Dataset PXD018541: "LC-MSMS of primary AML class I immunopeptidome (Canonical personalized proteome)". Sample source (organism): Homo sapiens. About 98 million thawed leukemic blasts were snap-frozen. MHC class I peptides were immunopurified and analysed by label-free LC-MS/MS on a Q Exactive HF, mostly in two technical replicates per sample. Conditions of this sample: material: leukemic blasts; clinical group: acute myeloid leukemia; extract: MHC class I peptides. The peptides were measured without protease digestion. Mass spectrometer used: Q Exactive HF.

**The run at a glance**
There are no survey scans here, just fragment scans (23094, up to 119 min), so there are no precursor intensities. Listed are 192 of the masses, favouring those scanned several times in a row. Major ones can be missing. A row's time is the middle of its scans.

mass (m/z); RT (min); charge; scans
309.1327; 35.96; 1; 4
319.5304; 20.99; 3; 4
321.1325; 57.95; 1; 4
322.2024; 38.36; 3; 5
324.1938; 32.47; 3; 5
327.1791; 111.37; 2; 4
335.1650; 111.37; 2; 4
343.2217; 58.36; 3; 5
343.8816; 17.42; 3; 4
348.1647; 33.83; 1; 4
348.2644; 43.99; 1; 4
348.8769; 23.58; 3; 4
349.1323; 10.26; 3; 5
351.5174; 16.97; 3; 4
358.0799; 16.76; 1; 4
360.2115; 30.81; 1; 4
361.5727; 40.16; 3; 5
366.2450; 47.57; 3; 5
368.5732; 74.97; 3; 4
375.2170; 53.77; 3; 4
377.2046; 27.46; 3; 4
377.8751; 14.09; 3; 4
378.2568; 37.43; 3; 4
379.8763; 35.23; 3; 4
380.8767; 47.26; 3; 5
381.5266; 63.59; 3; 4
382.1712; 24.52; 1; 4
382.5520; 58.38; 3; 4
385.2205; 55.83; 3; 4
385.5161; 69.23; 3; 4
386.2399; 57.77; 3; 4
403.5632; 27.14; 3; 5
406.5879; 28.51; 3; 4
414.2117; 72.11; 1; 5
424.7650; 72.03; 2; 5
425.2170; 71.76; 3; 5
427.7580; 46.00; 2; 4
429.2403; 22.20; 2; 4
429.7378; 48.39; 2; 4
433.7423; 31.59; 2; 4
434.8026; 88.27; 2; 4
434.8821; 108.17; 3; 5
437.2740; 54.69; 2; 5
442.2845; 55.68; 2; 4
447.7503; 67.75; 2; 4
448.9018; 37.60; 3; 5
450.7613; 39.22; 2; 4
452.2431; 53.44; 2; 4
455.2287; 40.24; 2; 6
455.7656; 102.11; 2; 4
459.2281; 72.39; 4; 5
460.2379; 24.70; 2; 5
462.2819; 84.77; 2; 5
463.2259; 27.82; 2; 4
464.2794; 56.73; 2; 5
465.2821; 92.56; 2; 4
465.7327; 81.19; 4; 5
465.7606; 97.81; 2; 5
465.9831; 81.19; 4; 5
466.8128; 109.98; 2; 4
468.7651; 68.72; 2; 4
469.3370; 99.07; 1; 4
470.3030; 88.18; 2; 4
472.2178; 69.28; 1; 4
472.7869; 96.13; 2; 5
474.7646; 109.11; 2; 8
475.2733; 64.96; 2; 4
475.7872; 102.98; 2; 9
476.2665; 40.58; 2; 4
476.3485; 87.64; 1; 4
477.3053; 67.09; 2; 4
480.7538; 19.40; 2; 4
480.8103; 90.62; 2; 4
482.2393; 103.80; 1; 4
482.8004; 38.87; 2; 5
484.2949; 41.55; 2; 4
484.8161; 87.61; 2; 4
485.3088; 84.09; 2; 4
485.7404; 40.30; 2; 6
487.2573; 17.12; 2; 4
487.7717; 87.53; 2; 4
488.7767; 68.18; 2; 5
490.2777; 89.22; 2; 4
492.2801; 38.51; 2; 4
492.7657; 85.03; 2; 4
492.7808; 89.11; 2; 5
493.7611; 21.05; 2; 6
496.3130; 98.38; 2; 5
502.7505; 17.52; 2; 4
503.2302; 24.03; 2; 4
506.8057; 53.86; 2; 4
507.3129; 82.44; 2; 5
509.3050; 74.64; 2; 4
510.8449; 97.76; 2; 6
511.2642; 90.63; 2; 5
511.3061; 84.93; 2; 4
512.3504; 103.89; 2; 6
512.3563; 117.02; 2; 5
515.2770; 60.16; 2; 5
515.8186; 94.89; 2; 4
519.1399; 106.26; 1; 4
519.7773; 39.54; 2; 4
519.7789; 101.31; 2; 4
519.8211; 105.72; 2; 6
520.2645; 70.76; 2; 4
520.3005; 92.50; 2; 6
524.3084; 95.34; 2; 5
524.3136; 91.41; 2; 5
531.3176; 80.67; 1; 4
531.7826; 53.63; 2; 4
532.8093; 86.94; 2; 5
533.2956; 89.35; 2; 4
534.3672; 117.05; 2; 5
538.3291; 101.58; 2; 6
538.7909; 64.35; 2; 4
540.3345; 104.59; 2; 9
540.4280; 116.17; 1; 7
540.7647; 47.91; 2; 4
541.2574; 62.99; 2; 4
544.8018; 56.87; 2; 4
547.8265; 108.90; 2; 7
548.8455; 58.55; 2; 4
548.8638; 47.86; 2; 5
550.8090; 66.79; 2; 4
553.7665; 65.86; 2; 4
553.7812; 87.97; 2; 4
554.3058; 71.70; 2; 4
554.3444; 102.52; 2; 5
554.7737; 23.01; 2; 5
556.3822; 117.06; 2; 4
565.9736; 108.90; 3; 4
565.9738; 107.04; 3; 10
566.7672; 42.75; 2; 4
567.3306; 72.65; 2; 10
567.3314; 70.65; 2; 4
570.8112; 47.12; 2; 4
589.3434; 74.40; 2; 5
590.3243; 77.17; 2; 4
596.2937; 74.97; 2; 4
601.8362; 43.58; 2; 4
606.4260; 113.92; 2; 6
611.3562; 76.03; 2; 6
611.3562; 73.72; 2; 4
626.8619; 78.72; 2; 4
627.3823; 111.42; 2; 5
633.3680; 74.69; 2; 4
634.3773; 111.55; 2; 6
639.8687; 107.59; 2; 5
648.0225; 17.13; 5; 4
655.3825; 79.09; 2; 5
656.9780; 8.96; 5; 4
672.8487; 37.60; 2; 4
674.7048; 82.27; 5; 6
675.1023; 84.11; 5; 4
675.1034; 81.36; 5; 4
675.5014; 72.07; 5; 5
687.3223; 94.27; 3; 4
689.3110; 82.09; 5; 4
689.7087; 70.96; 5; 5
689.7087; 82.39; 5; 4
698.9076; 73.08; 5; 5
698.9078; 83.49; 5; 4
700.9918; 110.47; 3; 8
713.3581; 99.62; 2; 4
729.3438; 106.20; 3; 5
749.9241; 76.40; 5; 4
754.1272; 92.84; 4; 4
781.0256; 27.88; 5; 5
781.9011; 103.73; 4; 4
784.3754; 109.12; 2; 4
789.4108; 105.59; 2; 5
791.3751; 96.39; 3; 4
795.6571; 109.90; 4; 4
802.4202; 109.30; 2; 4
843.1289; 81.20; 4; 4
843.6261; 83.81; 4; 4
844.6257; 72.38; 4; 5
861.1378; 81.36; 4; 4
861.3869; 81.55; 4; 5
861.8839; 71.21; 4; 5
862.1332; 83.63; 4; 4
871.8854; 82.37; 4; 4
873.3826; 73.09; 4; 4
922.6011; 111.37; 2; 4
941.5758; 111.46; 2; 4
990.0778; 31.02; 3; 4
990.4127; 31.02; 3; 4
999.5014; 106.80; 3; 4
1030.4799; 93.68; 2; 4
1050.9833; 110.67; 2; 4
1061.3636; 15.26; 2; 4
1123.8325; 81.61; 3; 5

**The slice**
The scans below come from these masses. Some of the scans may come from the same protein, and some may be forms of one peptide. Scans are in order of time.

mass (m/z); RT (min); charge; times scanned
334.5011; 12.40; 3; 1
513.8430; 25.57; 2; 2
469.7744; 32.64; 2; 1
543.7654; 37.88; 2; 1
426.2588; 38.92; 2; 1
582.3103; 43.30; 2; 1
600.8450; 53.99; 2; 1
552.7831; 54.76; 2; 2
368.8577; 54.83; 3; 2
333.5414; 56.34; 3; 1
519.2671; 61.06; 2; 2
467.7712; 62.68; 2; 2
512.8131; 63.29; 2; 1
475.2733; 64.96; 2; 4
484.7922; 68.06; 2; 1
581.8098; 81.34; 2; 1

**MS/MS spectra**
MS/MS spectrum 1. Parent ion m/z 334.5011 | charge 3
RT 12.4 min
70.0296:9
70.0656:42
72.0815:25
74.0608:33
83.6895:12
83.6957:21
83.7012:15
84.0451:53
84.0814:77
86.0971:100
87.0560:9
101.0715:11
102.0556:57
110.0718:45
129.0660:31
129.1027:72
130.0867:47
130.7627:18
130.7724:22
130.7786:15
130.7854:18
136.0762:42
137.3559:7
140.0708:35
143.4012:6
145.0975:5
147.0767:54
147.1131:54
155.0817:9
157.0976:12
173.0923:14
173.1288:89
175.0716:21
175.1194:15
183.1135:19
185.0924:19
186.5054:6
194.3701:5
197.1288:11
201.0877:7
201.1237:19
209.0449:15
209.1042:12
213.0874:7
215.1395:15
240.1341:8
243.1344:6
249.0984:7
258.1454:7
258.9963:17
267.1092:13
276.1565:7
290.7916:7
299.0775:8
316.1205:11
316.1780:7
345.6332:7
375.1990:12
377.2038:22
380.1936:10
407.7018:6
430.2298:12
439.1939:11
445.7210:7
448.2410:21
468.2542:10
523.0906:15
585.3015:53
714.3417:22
Candidate sequences: {"SSLEHATEK": "99%"}
Protein: Retroelement silencing factor 1 (RESF1, Q9HCM1)
Fragment annotation: 147.1131 [y(1) +K]; 74.0608 [y(1)²⁺]; 276.1565 [y(2) +E]; 377.2038 [y(3) +T]; 448.2410 [y(4) +A]; 585.3015 [y(5) +H]; 714.3417 [y(6) +E]; 175.0716 [b(2) +SS]; 129.1027 [y(1)-H2O]; 130.0867 [y(1)-NH3]; 258.1454 [y(2)-H2O]; 430.2298 [y(4)-H2O]; 147.0767 [a(2)]; 380.1936 [internal LEH]; 439.1939 [internal EHAT]; 84.0451 [E-H2O immonium]; 84.0814 [K-NH3 immonium]; 86.0971 [L/I immonium]; 102.0556 [E immonium]; 110.0718 [H immonium]

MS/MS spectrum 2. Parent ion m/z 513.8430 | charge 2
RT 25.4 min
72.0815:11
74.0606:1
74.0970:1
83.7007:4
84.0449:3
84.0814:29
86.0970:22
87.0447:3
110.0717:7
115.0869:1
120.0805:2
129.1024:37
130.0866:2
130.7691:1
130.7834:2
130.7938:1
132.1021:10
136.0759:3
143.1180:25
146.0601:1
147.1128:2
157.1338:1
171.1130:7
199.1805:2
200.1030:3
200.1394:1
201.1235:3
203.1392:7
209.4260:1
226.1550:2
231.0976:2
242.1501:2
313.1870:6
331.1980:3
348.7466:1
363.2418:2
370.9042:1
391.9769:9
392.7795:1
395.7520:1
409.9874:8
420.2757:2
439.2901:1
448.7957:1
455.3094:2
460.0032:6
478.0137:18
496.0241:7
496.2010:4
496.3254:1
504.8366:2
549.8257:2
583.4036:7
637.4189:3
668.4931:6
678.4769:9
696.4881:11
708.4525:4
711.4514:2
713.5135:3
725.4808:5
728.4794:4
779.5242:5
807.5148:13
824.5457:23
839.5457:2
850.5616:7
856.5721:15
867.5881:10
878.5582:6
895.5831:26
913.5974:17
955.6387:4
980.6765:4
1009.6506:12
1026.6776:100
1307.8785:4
Candidate sequences: {"AVKRKIQAL": "99%"}
Protein: Tropomyosin alpha-4 chain (TPM4, P67936)
Fragment annotation: 132.1021 [y(1) +L]; 203.1392 [y(2) +A]; 331.1980 [y(3) +Q]; 728.4794 [y(6) +RKI]; 856.5721 [y(7) +K]; 955.6387 [y(8) +V]; 171.1130 [b(2) +AV]; 455.3094 [b(4) +KR]; 583.4036 [b(5) +K]; 696.4881 [b(6) +I]; 348.7466 [b(6)²⁺]; 824.5457 [b(7) +Q]; 895.5831 [b(8) +A]; 313.1870 [y(3)-H2O]; 711.4514 [y(6)-NH3]; 839.5457 [y(7)-NH3]; 420.2757 [y(7)-NH3²⁺]; 678.4769 [b(6)-H2O]; 807.5148 [b(7)-NH3]; 878.5582 [b(8)-NH3]; 439.2901 [b(8)-H2O²⁺]; 143.1180 [a(2)]; 668.4931 [a(6)]; 867.5881 [a(8)]; 504.8366 [precursor-H2O²⁺]; 1026.6776 [precursor]; 72.0815 [V immonium]; 84.0449 [Q-NH3 immonium]; 84.0814 [K-NH3 immonium]; 86.0970 [L/I immonium]

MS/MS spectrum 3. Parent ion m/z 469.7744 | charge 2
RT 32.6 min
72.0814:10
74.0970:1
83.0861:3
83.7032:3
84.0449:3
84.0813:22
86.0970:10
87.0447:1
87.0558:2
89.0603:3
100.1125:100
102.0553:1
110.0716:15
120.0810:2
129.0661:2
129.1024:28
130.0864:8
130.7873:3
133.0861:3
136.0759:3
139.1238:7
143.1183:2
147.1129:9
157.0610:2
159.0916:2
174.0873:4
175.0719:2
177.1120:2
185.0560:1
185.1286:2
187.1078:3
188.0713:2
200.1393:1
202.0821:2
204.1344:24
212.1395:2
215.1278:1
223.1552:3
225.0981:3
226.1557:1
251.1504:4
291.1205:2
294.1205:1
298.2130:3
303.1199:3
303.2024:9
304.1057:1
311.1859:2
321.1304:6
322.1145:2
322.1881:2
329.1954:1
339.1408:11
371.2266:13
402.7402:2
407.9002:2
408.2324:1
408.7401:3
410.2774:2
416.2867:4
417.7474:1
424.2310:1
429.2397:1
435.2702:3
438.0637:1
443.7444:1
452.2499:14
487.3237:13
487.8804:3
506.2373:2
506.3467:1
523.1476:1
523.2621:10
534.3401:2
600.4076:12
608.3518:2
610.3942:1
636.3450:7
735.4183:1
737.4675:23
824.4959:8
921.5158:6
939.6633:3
Candidate sequences: {"NSHIALVGK": "99%"}
Protein: Dolichyl-diphosphooligosaccharide--protein glycosyltransferase subunit STT3B (STT3B, Q8TCJ2)
Fragment annotation: 147.1129 [y(1) +K]; 204.1344 [y(2) +G]; 303.2024 [y(3) +V]; 416.2867 [y(4) +L]; 487.3237 [y(5) +A]; 600.4076 [y(6) +I]; 737.4675 [y(7) +H]; 824.4959 [y(8) +S]; 202.0821 [b(2) +NS]; 339.1408 [b(3) +H]; 523.2621 [b(5) +IA]; 636.3450 [b(6) +L]; 735.4183 [b(7) +V]; 129.1024 [y(1)-H2O]; 130.0864 [y(1)-NH3]; 187.1078 [y(2)-NH3]; 185.0560 [b(2)-NH3]; 321.1304 [b(3)-H2O]; 322.1145 [b(3)-NH3]; 506.2373 [b(5)-NH3]; 87.0558 [a(1)]; 174.0873 [a(2)]; 608.3518 [a(6)]; 298.2130 [internal IAL]; 322.1881 [internal HIA]; 435.2702 [internal HIAL]; 72.0814 [V immonium]; 84.0813 [K-NH3 immonium]; 86.0970 [L/I immonium]; 110.0716 [H immonium]

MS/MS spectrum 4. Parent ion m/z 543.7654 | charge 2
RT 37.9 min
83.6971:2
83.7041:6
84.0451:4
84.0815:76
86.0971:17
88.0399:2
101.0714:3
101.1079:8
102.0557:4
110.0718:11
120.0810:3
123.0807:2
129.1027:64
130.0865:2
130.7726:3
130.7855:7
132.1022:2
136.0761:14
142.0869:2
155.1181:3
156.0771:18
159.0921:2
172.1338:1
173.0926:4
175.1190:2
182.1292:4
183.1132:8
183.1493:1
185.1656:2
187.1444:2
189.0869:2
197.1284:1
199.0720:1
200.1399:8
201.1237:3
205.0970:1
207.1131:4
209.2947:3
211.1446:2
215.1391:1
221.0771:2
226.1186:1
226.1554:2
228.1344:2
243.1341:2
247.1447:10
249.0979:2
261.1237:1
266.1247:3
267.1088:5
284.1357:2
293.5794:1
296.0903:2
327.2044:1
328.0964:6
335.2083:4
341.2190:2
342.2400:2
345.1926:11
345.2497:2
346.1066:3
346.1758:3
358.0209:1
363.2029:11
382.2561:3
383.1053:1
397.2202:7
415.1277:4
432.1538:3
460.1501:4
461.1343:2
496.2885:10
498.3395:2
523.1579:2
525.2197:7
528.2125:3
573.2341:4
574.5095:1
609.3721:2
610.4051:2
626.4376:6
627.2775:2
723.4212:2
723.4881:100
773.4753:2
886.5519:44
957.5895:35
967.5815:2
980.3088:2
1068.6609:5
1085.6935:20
Candidate sequences: {"ESM[+15.9949]NIVLQH": "90%"}
Protein: GPN-loop GTPase 3 (GPN3, Q9UHW5)
Fragment annotation: 156.0771 [y(1) +H]; 284.1357 [y(2) +Q]; 397.2202 [y(3) +L]; 496.2885 [y(4) +V]; 609.3721 [y(5) +I]; 723.4212 [y(6) +N]; 266.1247 [y(2)-H2O]; 267.1088 [y(2)-NH3]; 199.0720 [b(2)-H2O]; 346.1066 [b(3)-H2O]; 460.1501 [b(4)-H2O]; 461.1343 [b(4)-NH3]; 573.2341 [b(5)-H2O]; 102.0557 [a(1)]; 189.0869 [a(2)]; 84.0451 [E-H2O immonium]; 86.0971 [L/I immonium]; 101.0714 [Q immonium]; 110.0718 [H immonium]

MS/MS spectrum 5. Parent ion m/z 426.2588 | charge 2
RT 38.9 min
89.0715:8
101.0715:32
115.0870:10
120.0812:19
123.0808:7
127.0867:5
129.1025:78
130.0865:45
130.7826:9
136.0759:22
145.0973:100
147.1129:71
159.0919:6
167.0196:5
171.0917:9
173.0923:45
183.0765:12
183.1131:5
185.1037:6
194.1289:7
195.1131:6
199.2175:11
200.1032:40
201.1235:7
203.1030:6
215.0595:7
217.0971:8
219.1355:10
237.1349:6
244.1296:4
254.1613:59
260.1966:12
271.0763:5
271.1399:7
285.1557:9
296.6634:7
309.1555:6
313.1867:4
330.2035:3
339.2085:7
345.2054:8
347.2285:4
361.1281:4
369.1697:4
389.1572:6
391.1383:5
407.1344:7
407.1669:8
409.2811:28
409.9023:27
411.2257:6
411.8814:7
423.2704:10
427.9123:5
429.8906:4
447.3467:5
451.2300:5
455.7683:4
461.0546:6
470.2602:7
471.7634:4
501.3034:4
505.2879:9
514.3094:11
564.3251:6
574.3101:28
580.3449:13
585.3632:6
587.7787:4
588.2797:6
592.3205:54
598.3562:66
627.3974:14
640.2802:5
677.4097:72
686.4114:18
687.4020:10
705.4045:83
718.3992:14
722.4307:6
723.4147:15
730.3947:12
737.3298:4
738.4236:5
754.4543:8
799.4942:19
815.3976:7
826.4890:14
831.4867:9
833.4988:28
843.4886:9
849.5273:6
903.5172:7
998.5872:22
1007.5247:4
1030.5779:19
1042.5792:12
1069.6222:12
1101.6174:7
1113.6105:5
Candidate sequences: {"PPPGRSLK": "80%", "none of these": "20%"}
Protein: DENN domain-containing protein 5A (DENND5A, Q6IQ26) (or a close relative), if the peptide is right
Fragment annotation: 147.1129 [y(1) +K]; 260.1966 [y(2) +L]; 347.2285 [y(3) +S]; 754.4543 [y(7)]; 195.1131 [b(2) +PP]; 505.2879 [b(5) +PGR]; 592.3205 [b(6) +S]; 296.6634 [b(6)²⁺]; 705.4045 [b(7) +L]; 129.1025 [y(1)-H2O]; 130.0865 [y(1)-NH3]; 330.2035 [y(3)-NH3]; 574.3101 [b(6)-H2O]; 564.3251 [a(6)]; 677.4097 [a(7)]

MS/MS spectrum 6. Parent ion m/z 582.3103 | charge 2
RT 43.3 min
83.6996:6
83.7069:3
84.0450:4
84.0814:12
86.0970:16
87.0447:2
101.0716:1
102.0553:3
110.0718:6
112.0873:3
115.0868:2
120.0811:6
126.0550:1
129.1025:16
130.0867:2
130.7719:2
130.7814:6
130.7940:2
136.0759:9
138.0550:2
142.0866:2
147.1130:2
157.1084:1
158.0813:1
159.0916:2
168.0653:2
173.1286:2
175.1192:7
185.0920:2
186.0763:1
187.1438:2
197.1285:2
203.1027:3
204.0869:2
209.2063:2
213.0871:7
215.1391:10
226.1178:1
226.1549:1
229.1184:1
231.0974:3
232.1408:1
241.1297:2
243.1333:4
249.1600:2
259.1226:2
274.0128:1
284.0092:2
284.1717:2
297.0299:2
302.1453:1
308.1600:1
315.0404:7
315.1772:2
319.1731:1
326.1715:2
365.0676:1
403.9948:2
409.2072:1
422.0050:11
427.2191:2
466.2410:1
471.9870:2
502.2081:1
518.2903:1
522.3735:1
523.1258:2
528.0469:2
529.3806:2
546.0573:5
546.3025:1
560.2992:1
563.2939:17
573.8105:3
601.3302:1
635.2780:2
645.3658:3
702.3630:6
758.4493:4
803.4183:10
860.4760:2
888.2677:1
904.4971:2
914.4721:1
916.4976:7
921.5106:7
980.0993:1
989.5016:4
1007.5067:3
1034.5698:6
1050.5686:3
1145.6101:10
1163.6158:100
Candidate sequences: {"ETLTRPFSGR": "99%"}
Protein: Small ribosomal subunit protein mS34 (MRPS34, P82930)
Fragment annotation: 175.1192 [y(1) +R]; 232.1408 [y(2) +G]; 319.1731 [y(3) +S]; 466.2410 [y(4) +F]; 563.2939 [y(5) +P]; 1034.5698 [y(9)]; 231.0974 [b(2) +ET]; 601.3302 [b(5) +LTR]; 989.5016 [b(9)]; 157.1084 [y(1)-H2O]; 302.1453 [y(3)-NH3]; 702.3630 [y(6)-NH3]; 803.4183 [y(7)-NH3]; 916.4976 [y(8)-NH3]; 213.0871 [b(2)-H2O]; 326.1715 [b(3)-H2O]; 427.2191 [b(4)-H2O]; 914.4721 [b(8)-H2O]; 102.0553 [a(1)]; 203.1027 [a(2)]; 1163.6158 [precursor]; 84.0450 [E-H2O immonium]; 86.0970 [L/I immonium]; 112.0873 [R-NH3 immonium]; 120.0811 [F immonium]

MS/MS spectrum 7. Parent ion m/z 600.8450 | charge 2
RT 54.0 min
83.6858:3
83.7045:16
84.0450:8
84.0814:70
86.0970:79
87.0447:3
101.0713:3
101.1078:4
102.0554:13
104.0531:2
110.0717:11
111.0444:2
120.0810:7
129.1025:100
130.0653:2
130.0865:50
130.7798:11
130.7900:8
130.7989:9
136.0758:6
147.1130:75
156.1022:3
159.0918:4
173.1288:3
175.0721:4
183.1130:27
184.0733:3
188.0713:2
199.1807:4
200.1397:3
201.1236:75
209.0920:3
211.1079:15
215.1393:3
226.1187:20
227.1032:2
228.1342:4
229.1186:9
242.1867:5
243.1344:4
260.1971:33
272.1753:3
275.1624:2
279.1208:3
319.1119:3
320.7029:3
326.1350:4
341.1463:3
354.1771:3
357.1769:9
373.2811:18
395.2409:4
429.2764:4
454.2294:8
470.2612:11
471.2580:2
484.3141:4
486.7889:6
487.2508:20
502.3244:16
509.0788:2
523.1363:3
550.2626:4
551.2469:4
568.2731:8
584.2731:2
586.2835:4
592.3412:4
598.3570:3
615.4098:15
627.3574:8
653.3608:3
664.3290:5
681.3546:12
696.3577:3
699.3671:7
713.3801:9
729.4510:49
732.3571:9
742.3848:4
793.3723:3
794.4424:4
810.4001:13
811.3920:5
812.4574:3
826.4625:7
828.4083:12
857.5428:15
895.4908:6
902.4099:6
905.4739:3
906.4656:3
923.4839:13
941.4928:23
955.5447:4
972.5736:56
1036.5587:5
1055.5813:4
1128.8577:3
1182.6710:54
Candidate sequences: {"EVDKNIELLK": "99%"}
Protein: Tumor susceptibility gene 101 protein (TSG101, Q99816)
Fragment annotation: 147.1130 [y(1) +K]; 260.1971 [y(2) +L]; 373.2811 [y(3) +L]; 502.3244 [y(4) +E]; 615.4098 [y(5) +I]; 729.4510 [y(6) +N]; 857.5428 [y(7) +K]; 429.2764 [y(7)²⁺]; 972.5736 [y(8) +D]; 486.7889 [y(8)²⁺]; 229.1186 [b(2) +EV]; 586.2835 [b(5) +DKN]; 699.3671 [b(6) +I]; 828.4083 [b(7) +E]; 941.4928 [b(8) +L]; 129.1025 [y(1)-H2O]; 130.0865 [y(1)-NH3]; 242.1867 [y(2)-H2O]; 484.3141 [y(4)-H2O]; 955.5447 [y(8)-NH3]; 211.1079 [b(2)-H2O]; 326.1350 [b(3)-H2O]; 454.2294 [b(4)-H2O]; 568.2731 [b(5)-H2O]; 681.3546 [b(6)-H2O]; 810.4001 [b(7)-H2O]; 923.4839 [b(8)-H2O]; 1036.5587 [b(9)-H2O]; 102.0554 [a(1)]; 201.1236 [a(2)]; 200.1397 [internal NI-CO]; 215.1393 [internal IE-CO]; 228.1342 [internal NI]; 243.1344 [internal IE]; 357.1769 [internal NIE]; 470.2612 [internal NIEL]; 471.2580 [internal DKNI]; 84.0450 [E-H2O immonium]; 84.0814 [K-NH3 immonium]; 86.0970 [L/I immonium]; 101.1078 [K immonium]

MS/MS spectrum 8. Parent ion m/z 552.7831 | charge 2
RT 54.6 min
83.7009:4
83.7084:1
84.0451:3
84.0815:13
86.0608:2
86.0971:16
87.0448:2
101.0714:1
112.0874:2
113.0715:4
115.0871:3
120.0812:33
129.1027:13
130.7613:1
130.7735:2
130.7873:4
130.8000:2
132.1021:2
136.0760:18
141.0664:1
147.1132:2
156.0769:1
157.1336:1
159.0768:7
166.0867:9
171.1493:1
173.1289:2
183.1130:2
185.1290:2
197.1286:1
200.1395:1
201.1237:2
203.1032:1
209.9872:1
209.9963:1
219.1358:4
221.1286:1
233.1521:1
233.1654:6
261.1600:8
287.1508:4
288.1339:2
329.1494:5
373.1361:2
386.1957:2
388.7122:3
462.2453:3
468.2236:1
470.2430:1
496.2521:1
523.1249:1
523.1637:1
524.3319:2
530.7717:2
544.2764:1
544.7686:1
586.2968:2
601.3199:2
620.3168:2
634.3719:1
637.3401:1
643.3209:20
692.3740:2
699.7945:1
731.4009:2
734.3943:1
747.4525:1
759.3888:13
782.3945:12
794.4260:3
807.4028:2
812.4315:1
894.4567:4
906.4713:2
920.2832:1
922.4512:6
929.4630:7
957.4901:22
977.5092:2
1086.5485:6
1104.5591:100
Candidate sequences: {"GTFRGTRYF": "99%"}
Protein: Ubiquitin carboxyl-terminal hydrolase CYLD (CYLD, Q9NQC7)
Fragment annotation: 166.0867 [y(1) +F]; 329.1494 [y(2) +Y]; 586.2968 [y(4) +TR]; 643.3209 [y(5) +G]; 159.0768 [b(2) +GT]; 462.2453 [b(4) +FR]; 620.3168 [b(6) +GT]; 388.7122 [b(7)²⁺ +R]; 470.2430 [b(8)²⁺ +Y]; 468.2236 [y(3)-NH3]; 782.3945 [y(6)-NH3]; 929.4630 [y(7)-NH3]; 141.0664 [b(2)-H2O]; 288.1339 [b(3)-H2O]; 759.3888 [b(7)-NH3]; 922.4512 [b(8)-NH3]; 544.2764 [precursor-NH3²⁺]; 1104.5591 [precursor]; 112.0874 [R-NH3 immonium]; 120.0812 [F immonium]; 136.0760 [Y immonium]

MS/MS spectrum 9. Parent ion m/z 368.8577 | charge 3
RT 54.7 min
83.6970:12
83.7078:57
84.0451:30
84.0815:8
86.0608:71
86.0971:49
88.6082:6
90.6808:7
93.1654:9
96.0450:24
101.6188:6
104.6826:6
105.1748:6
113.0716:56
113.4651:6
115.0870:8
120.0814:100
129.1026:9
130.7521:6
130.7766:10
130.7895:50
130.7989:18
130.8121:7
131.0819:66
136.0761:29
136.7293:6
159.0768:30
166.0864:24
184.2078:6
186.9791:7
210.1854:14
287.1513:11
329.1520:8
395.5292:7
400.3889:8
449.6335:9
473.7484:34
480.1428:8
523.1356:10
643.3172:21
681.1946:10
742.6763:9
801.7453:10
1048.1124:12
The same neutral mass as scan 8, in a different charge state and at about the same time. Shared peaks include that scan's b(2), y(1), y(2) and y(5).
Candidate sequences: {"GTFRGTRYF": "98%"}
Protein: Ubiquitin carboxyl-terminal hydrolase CYLD (CYLD, Q9NQC7)
Fragment annotation: 166.0864 [y(1) +F]; 329.1520 [y(2) +Y]; 643.3172 [y(5) +GTR]; 473.7484 [y(7)²⁺ +FR]; 159.0768 [b(2) +GT]; 131.0819 [a(2)]; 120.0814 [F immonium]; 136.0761 [Y immonium]

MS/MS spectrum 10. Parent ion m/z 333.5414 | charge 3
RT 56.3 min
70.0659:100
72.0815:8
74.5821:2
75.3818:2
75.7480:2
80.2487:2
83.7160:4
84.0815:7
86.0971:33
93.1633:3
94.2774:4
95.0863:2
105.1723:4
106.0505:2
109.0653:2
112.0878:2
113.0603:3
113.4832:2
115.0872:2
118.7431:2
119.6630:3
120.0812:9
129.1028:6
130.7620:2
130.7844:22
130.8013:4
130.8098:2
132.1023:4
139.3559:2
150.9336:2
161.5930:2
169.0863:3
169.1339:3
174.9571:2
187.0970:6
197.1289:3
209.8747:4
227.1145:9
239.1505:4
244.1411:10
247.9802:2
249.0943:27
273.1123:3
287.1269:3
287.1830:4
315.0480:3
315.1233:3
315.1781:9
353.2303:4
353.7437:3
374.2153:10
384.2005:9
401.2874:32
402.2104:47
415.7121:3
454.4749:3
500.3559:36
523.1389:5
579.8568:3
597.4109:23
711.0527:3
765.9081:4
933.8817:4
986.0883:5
Candidate sequences: {"SRASPVRLL": "99%"}
Protein: Zinc transporter ZIP3 (SLC39A3, Q9BRY0)
Fragment annotation: 132.1023 [y(1) +L]; 401.2874 [y(3) +RL]; 500.3559 [y(4) +V]; 597.4109 [y(5) +P]; 244.1411 [b(2) +SR]; 315.1781 [b(3) +A]; 402.2104 [b(4) +S]; 227.1145 [b(2)-NH3]; 384.2005 [b(4)-H2O]; 287.1830 [a(3)]; 374.2153 [a(4)]; 169.1339 [internal PV-CO]; 197.1289 [internal PV]; 353.2303 [internal PVR]; 70.0659 [P immonium]; 72.0815 [V immonium]; 86.0971 [L/I immonium]; 112.0878 [R-NH3 immonium]

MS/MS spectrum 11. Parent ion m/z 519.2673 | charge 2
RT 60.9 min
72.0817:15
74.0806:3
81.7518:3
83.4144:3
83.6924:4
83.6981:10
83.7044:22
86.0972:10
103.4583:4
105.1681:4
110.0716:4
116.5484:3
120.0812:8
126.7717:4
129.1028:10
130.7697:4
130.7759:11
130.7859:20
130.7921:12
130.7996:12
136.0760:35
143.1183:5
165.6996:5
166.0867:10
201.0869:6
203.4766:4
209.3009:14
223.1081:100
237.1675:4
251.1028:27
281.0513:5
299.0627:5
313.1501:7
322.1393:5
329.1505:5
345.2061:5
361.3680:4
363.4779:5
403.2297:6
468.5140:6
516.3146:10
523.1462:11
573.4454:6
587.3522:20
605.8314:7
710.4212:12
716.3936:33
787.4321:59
Candidate sequences: {"SYAEALREV": "99%"}
Protein: V-type proton ATPase subunit B, brain isoform (ATP6V1B2, P21281) (or a close relative)
Fragment annotation: 403.2297 [y(3) +REV]; 516.3146 [y(4) +L]; 587.3522 [y(5) +A]; 716.3936 [y(6) +E]; 787.4321 [y(7) +A]; 251.1028 [b(2) +SY]; 322.1393 [b(3) +A]; 223.1081 [a(2)]; 201.0869 [internal AE]; 72.0817 [V immonium]; 86.0972 [L/I immonium]; 136.0760 [Y immonium]

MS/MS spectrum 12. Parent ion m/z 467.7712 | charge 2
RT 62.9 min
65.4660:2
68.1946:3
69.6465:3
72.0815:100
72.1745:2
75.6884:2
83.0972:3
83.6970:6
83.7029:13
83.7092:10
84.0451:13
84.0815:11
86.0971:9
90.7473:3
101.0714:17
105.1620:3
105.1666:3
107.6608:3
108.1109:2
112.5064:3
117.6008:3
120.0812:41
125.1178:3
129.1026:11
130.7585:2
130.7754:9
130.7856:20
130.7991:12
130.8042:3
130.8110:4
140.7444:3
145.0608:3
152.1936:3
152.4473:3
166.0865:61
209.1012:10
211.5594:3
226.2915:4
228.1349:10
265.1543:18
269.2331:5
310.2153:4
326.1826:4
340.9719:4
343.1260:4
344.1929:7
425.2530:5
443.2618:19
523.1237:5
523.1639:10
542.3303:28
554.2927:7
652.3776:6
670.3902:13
Candidate sequences: {"GSKAVVQVF": "95%"}
Protein: V-type proton ATPase subunit B, brain isoform (ATP6V1B2, P21281)
Fragment annotation: 166.0865 [y(1) +F]; 265.1543 [y(2) +V]; 145.0608 [b(2) +GS]; 344.1929 [b(4) +KA]; 443.2618 [b(5) +V]; 542.3303 [b(6) +V]; 670.3902 [b(7) +Q]; 326.1826 [b(4)-H2O]; 425.2530 [b(5)-H2O]; 652.3776 [b(7)-H2O]; 228.1349 [internal VQ]; 72.0815 [V immonium]; 84.0451 [Q-NH3 immonium]; 84.0815 [K-NH3 immonium]; 101.0714 [Q immonium]; 120.0812 [F immonium]

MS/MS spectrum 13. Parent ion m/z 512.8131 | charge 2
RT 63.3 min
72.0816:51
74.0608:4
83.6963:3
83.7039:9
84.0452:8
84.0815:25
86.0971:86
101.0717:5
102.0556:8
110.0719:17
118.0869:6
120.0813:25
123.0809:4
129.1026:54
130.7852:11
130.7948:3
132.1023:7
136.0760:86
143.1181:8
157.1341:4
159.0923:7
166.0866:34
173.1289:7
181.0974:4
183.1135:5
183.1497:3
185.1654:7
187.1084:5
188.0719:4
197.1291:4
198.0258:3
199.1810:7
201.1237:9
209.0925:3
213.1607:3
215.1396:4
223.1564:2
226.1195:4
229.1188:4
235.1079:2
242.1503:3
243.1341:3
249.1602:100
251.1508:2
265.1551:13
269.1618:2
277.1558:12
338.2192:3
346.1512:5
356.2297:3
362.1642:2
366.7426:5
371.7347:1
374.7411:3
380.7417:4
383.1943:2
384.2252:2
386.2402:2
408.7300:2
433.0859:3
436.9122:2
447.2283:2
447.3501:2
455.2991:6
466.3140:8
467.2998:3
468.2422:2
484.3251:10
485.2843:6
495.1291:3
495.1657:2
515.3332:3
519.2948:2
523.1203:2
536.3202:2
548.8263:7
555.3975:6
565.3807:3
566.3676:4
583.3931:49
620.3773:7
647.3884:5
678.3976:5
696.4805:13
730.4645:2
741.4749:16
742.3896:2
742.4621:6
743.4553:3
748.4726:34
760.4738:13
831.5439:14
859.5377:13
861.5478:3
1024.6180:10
Candidate sequences: {"YIKNKLVF": "99%"}
Protein: Dolichyl-diphosphooligosaccharide--protein glycosyltransferase subunit STT3B (STT3B, Q8TCJ2)
Fragment annotation: 166.0866 [y(1) +F]; 265.1551 [y(2) +V]; 620.3773 [y(5) +NKL]; 748.4726 [y(6) +K]; 374.7411 [y(6)²⁺]; 861.5478 [y(7) +I]; 277.1558 [b(2) +YI]; 519.2948 [b(4) +KN]; 647.3884 [b(5) +K]; 760.4738 [b(6) +L]; 380.7417 [b(6)²⁺]; 859.5377 [b(7) +V]; 742.4621 [b(6)-H2O]; 371.7347 [b(6)-H2O²⁺]; 249.1602 [a(2)]; 831.5439 [a(7)]; 1024.6180 [precursor]; 185.1654 [internal LV-CO]; 213.1607 [internal LV]; 356.2297 [internal IKN]; 455.2991 [internal NKLV]; 484.3251 [internal IKNK]; 72.0816 [V immonium]; 84.0815 [K-NH3 immonium]; 86.0971 [L/I immonium]; 120.0813 [F immonium]; 136.0760 [Y immonium]

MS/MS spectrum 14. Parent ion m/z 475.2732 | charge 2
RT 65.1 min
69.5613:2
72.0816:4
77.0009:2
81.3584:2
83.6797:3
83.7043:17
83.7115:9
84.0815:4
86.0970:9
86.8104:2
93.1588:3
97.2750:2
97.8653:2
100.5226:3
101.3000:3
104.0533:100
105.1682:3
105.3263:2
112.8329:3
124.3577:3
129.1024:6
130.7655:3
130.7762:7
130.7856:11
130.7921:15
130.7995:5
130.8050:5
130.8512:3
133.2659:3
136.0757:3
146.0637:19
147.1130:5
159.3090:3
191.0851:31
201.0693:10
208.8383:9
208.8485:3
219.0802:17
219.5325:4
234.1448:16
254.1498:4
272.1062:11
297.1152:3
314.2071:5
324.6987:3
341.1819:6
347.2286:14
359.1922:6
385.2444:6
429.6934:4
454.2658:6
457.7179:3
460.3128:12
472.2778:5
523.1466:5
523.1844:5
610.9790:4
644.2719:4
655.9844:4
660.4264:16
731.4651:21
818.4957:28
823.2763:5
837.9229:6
Candidate sequences: {"MSASILLSK": "99%"}
Protein: Protein unc-45 homolog A (UNC45A, Q9H3U1)
Fragment annotation: 147.1130 [y(1) +K]; 234.1448 [y(2) +S]; 347.2286 [y(3) +L]; 460.3128 [y(4) +L]; 660.4264 [y(6) +SI]; 731.4651 [y(7) +A]; 818.4957 [y(8) +S]; 219.0802 [b(2) +MS]; 129.1024 [y(1)-H2O]; 201.0693 [b(2)-H2O]; 272.1062 [b(3)-H2O]; 191.0851 [a(2)]; 314.2071 [internal SIL]; 359.1922 [internal SASI]; 385.2444 [internal ASIL]; 84.0815 [K-NH3 immonium]; 86.0970 [L/I immonium]; 104.0533 [M immonium]

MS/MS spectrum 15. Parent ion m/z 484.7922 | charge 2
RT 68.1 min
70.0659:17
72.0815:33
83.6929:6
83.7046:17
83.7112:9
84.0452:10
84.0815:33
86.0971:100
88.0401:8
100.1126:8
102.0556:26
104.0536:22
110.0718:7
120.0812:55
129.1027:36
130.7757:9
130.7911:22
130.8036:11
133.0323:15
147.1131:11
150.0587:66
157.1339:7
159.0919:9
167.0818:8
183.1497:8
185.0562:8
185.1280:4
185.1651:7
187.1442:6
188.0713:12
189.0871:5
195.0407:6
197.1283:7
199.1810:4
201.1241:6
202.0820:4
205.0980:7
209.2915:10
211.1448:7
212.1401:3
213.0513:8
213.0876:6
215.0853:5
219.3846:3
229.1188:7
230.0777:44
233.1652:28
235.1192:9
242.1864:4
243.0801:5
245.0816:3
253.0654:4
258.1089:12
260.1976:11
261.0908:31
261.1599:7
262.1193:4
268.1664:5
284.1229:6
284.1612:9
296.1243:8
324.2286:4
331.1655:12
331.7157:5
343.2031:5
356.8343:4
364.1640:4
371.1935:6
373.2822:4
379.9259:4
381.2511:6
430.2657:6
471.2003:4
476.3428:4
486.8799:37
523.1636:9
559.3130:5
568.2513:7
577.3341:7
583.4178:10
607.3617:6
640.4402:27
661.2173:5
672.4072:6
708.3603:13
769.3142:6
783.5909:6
Candidate sequences: {"DNVGPLIIK": "45%", "DNVGPLILK": "45%"}
These differ only by I and L, which have the same mass.
Protein: CDGSH iron-sulfur domain-containing protein 1 (CISD1, Q9NZ45) (or a close relative)
Fragment annotation, taking the likeliest candidate: 147.1131 [y(1) +K]; 260.1976 [y(2) +I]; 373.2822 [y(3) +I]; 583.4178 [y(5) +PL]; 640.4402 [y(6) +G]; 230.0777 [b(2) +DN]; 129.1027 [y(1)-H2O]; 242.1864 [y(2)-H2O]; 213.0513 [b(2)-NH3]; 88.0401 [a(1)]; 202.0820 [a(2)]; 268.1664 [internal GPL]; 324.2286 [internal PLI]; 381.2511 [internal GPLI]; 70.0659 [P immonium]; 72.0815 [V immonium]; 84.0815 [K-NH3 immonium]; 86.0971 [L/I immonium]

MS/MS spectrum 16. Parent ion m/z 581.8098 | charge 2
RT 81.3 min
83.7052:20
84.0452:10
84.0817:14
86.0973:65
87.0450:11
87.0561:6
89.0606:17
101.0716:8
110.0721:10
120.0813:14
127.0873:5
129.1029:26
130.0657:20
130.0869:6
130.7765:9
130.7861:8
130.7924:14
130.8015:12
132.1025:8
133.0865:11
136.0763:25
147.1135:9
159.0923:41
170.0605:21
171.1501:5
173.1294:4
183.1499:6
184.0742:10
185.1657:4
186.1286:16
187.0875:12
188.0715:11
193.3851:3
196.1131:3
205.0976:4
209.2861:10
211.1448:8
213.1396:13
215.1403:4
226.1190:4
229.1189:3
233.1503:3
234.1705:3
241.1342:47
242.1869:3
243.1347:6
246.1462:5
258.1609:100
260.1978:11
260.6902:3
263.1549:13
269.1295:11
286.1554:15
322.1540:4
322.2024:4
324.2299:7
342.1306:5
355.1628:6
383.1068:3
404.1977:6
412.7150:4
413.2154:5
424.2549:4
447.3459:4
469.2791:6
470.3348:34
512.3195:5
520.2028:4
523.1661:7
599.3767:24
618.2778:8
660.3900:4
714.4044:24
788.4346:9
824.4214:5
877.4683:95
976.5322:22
Candidate sequences: {"WVYDEPLLK": "99%"}
Protein: Oxysterol-binding protein-related protein 9 (OSBPL9, Q96SU4)
Fragment annotation: 147.1135 [y(1) +K]; 260.1978 [y(2) +L]; 470.3348 [y(4) +PL]; 599.3767 [y(5) +E]; 714.4044 [y(6) +D]; 877.4683 [y(7) +Y]; 976.5322 [y(8) +V]; 286.1554 [b(2) +WV]; 129.1029 [y(1)-H2O]; 130.0869 [y(1)-NH3]; 242.1869 [y(2)-H2O]; 258.1609 [a(2)]; 183.1499 [internal PL-CO]; 211.1448 [internal PL]; 324.2299 [internal PLL]; 342.1306 [internal DEP]; 84.0452 [E-H2O immonium]; 84.0817 [K-NH3 immonium]; 86.0973 [L/I immonium]; 136.0763 [Y immonium]; 159.0923 [W immonium]

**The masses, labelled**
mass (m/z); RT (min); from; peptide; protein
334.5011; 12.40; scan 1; SSLEHATEK; RESF1
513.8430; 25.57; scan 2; AVKRKIQAL; TPM4
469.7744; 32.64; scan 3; NSHIALVGK; STT3B
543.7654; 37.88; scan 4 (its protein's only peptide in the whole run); ESM[+15.9949]NIVLQH; GPN3 (rests on one peptide)
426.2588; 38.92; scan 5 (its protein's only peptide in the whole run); PPPGRSLK (uncertain); DENND5A (or a close relative), if the peptide is right (rests on one peptide)
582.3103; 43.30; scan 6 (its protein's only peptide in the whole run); ETLTRPFSGR; MRPS34 (rests on one peptide)
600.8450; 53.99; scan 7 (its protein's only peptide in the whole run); EVDKNIELLK; TSG101 (rests on one peptide)
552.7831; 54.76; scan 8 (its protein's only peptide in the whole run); GTFRGTRYF; CYLD (rests on one peptide)
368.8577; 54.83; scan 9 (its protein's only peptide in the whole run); GTFRGTRYF; CYLD (rests on one peptide)
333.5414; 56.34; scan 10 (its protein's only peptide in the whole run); SRASPVRLL; SLC39A3 (rests on one peptide)
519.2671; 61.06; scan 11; SYAEALREV; ATP6V1B2 (or a close relative)
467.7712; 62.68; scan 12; GSKAVVQVF; ATP6V1B2
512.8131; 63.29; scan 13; YIKNKLVF; STT3B
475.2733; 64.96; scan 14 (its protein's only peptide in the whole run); MSASILLSK; UNC45A (rests on one peptide)
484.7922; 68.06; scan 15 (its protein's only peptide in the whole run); DNVGPLIIK (I or L uncertain); CISD1 (or a close relative) (rests on one peptide)
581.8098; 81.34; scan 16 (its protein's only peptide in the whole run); WVYDEPLLK; OSBPL9 (rests on one peptide)

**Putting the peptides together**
- Scans 3 and 13: 2 peptides of Dolichyl-diphosphooligosaccharide--protein glycosyltransferase subunit STT3B (STT3B, Q8TCJ2). These scans cover residues 628-636 and 808-815 of its 826 residues.
- Scans 11 and 12: 2 peptides of V-type proton ATPase subunit B, brain isoform (ATP6V1B2, P21281). These scans cover residues 91-99 and 302-310 of its 511 residues. 1 of the peptides could also come from a close relative.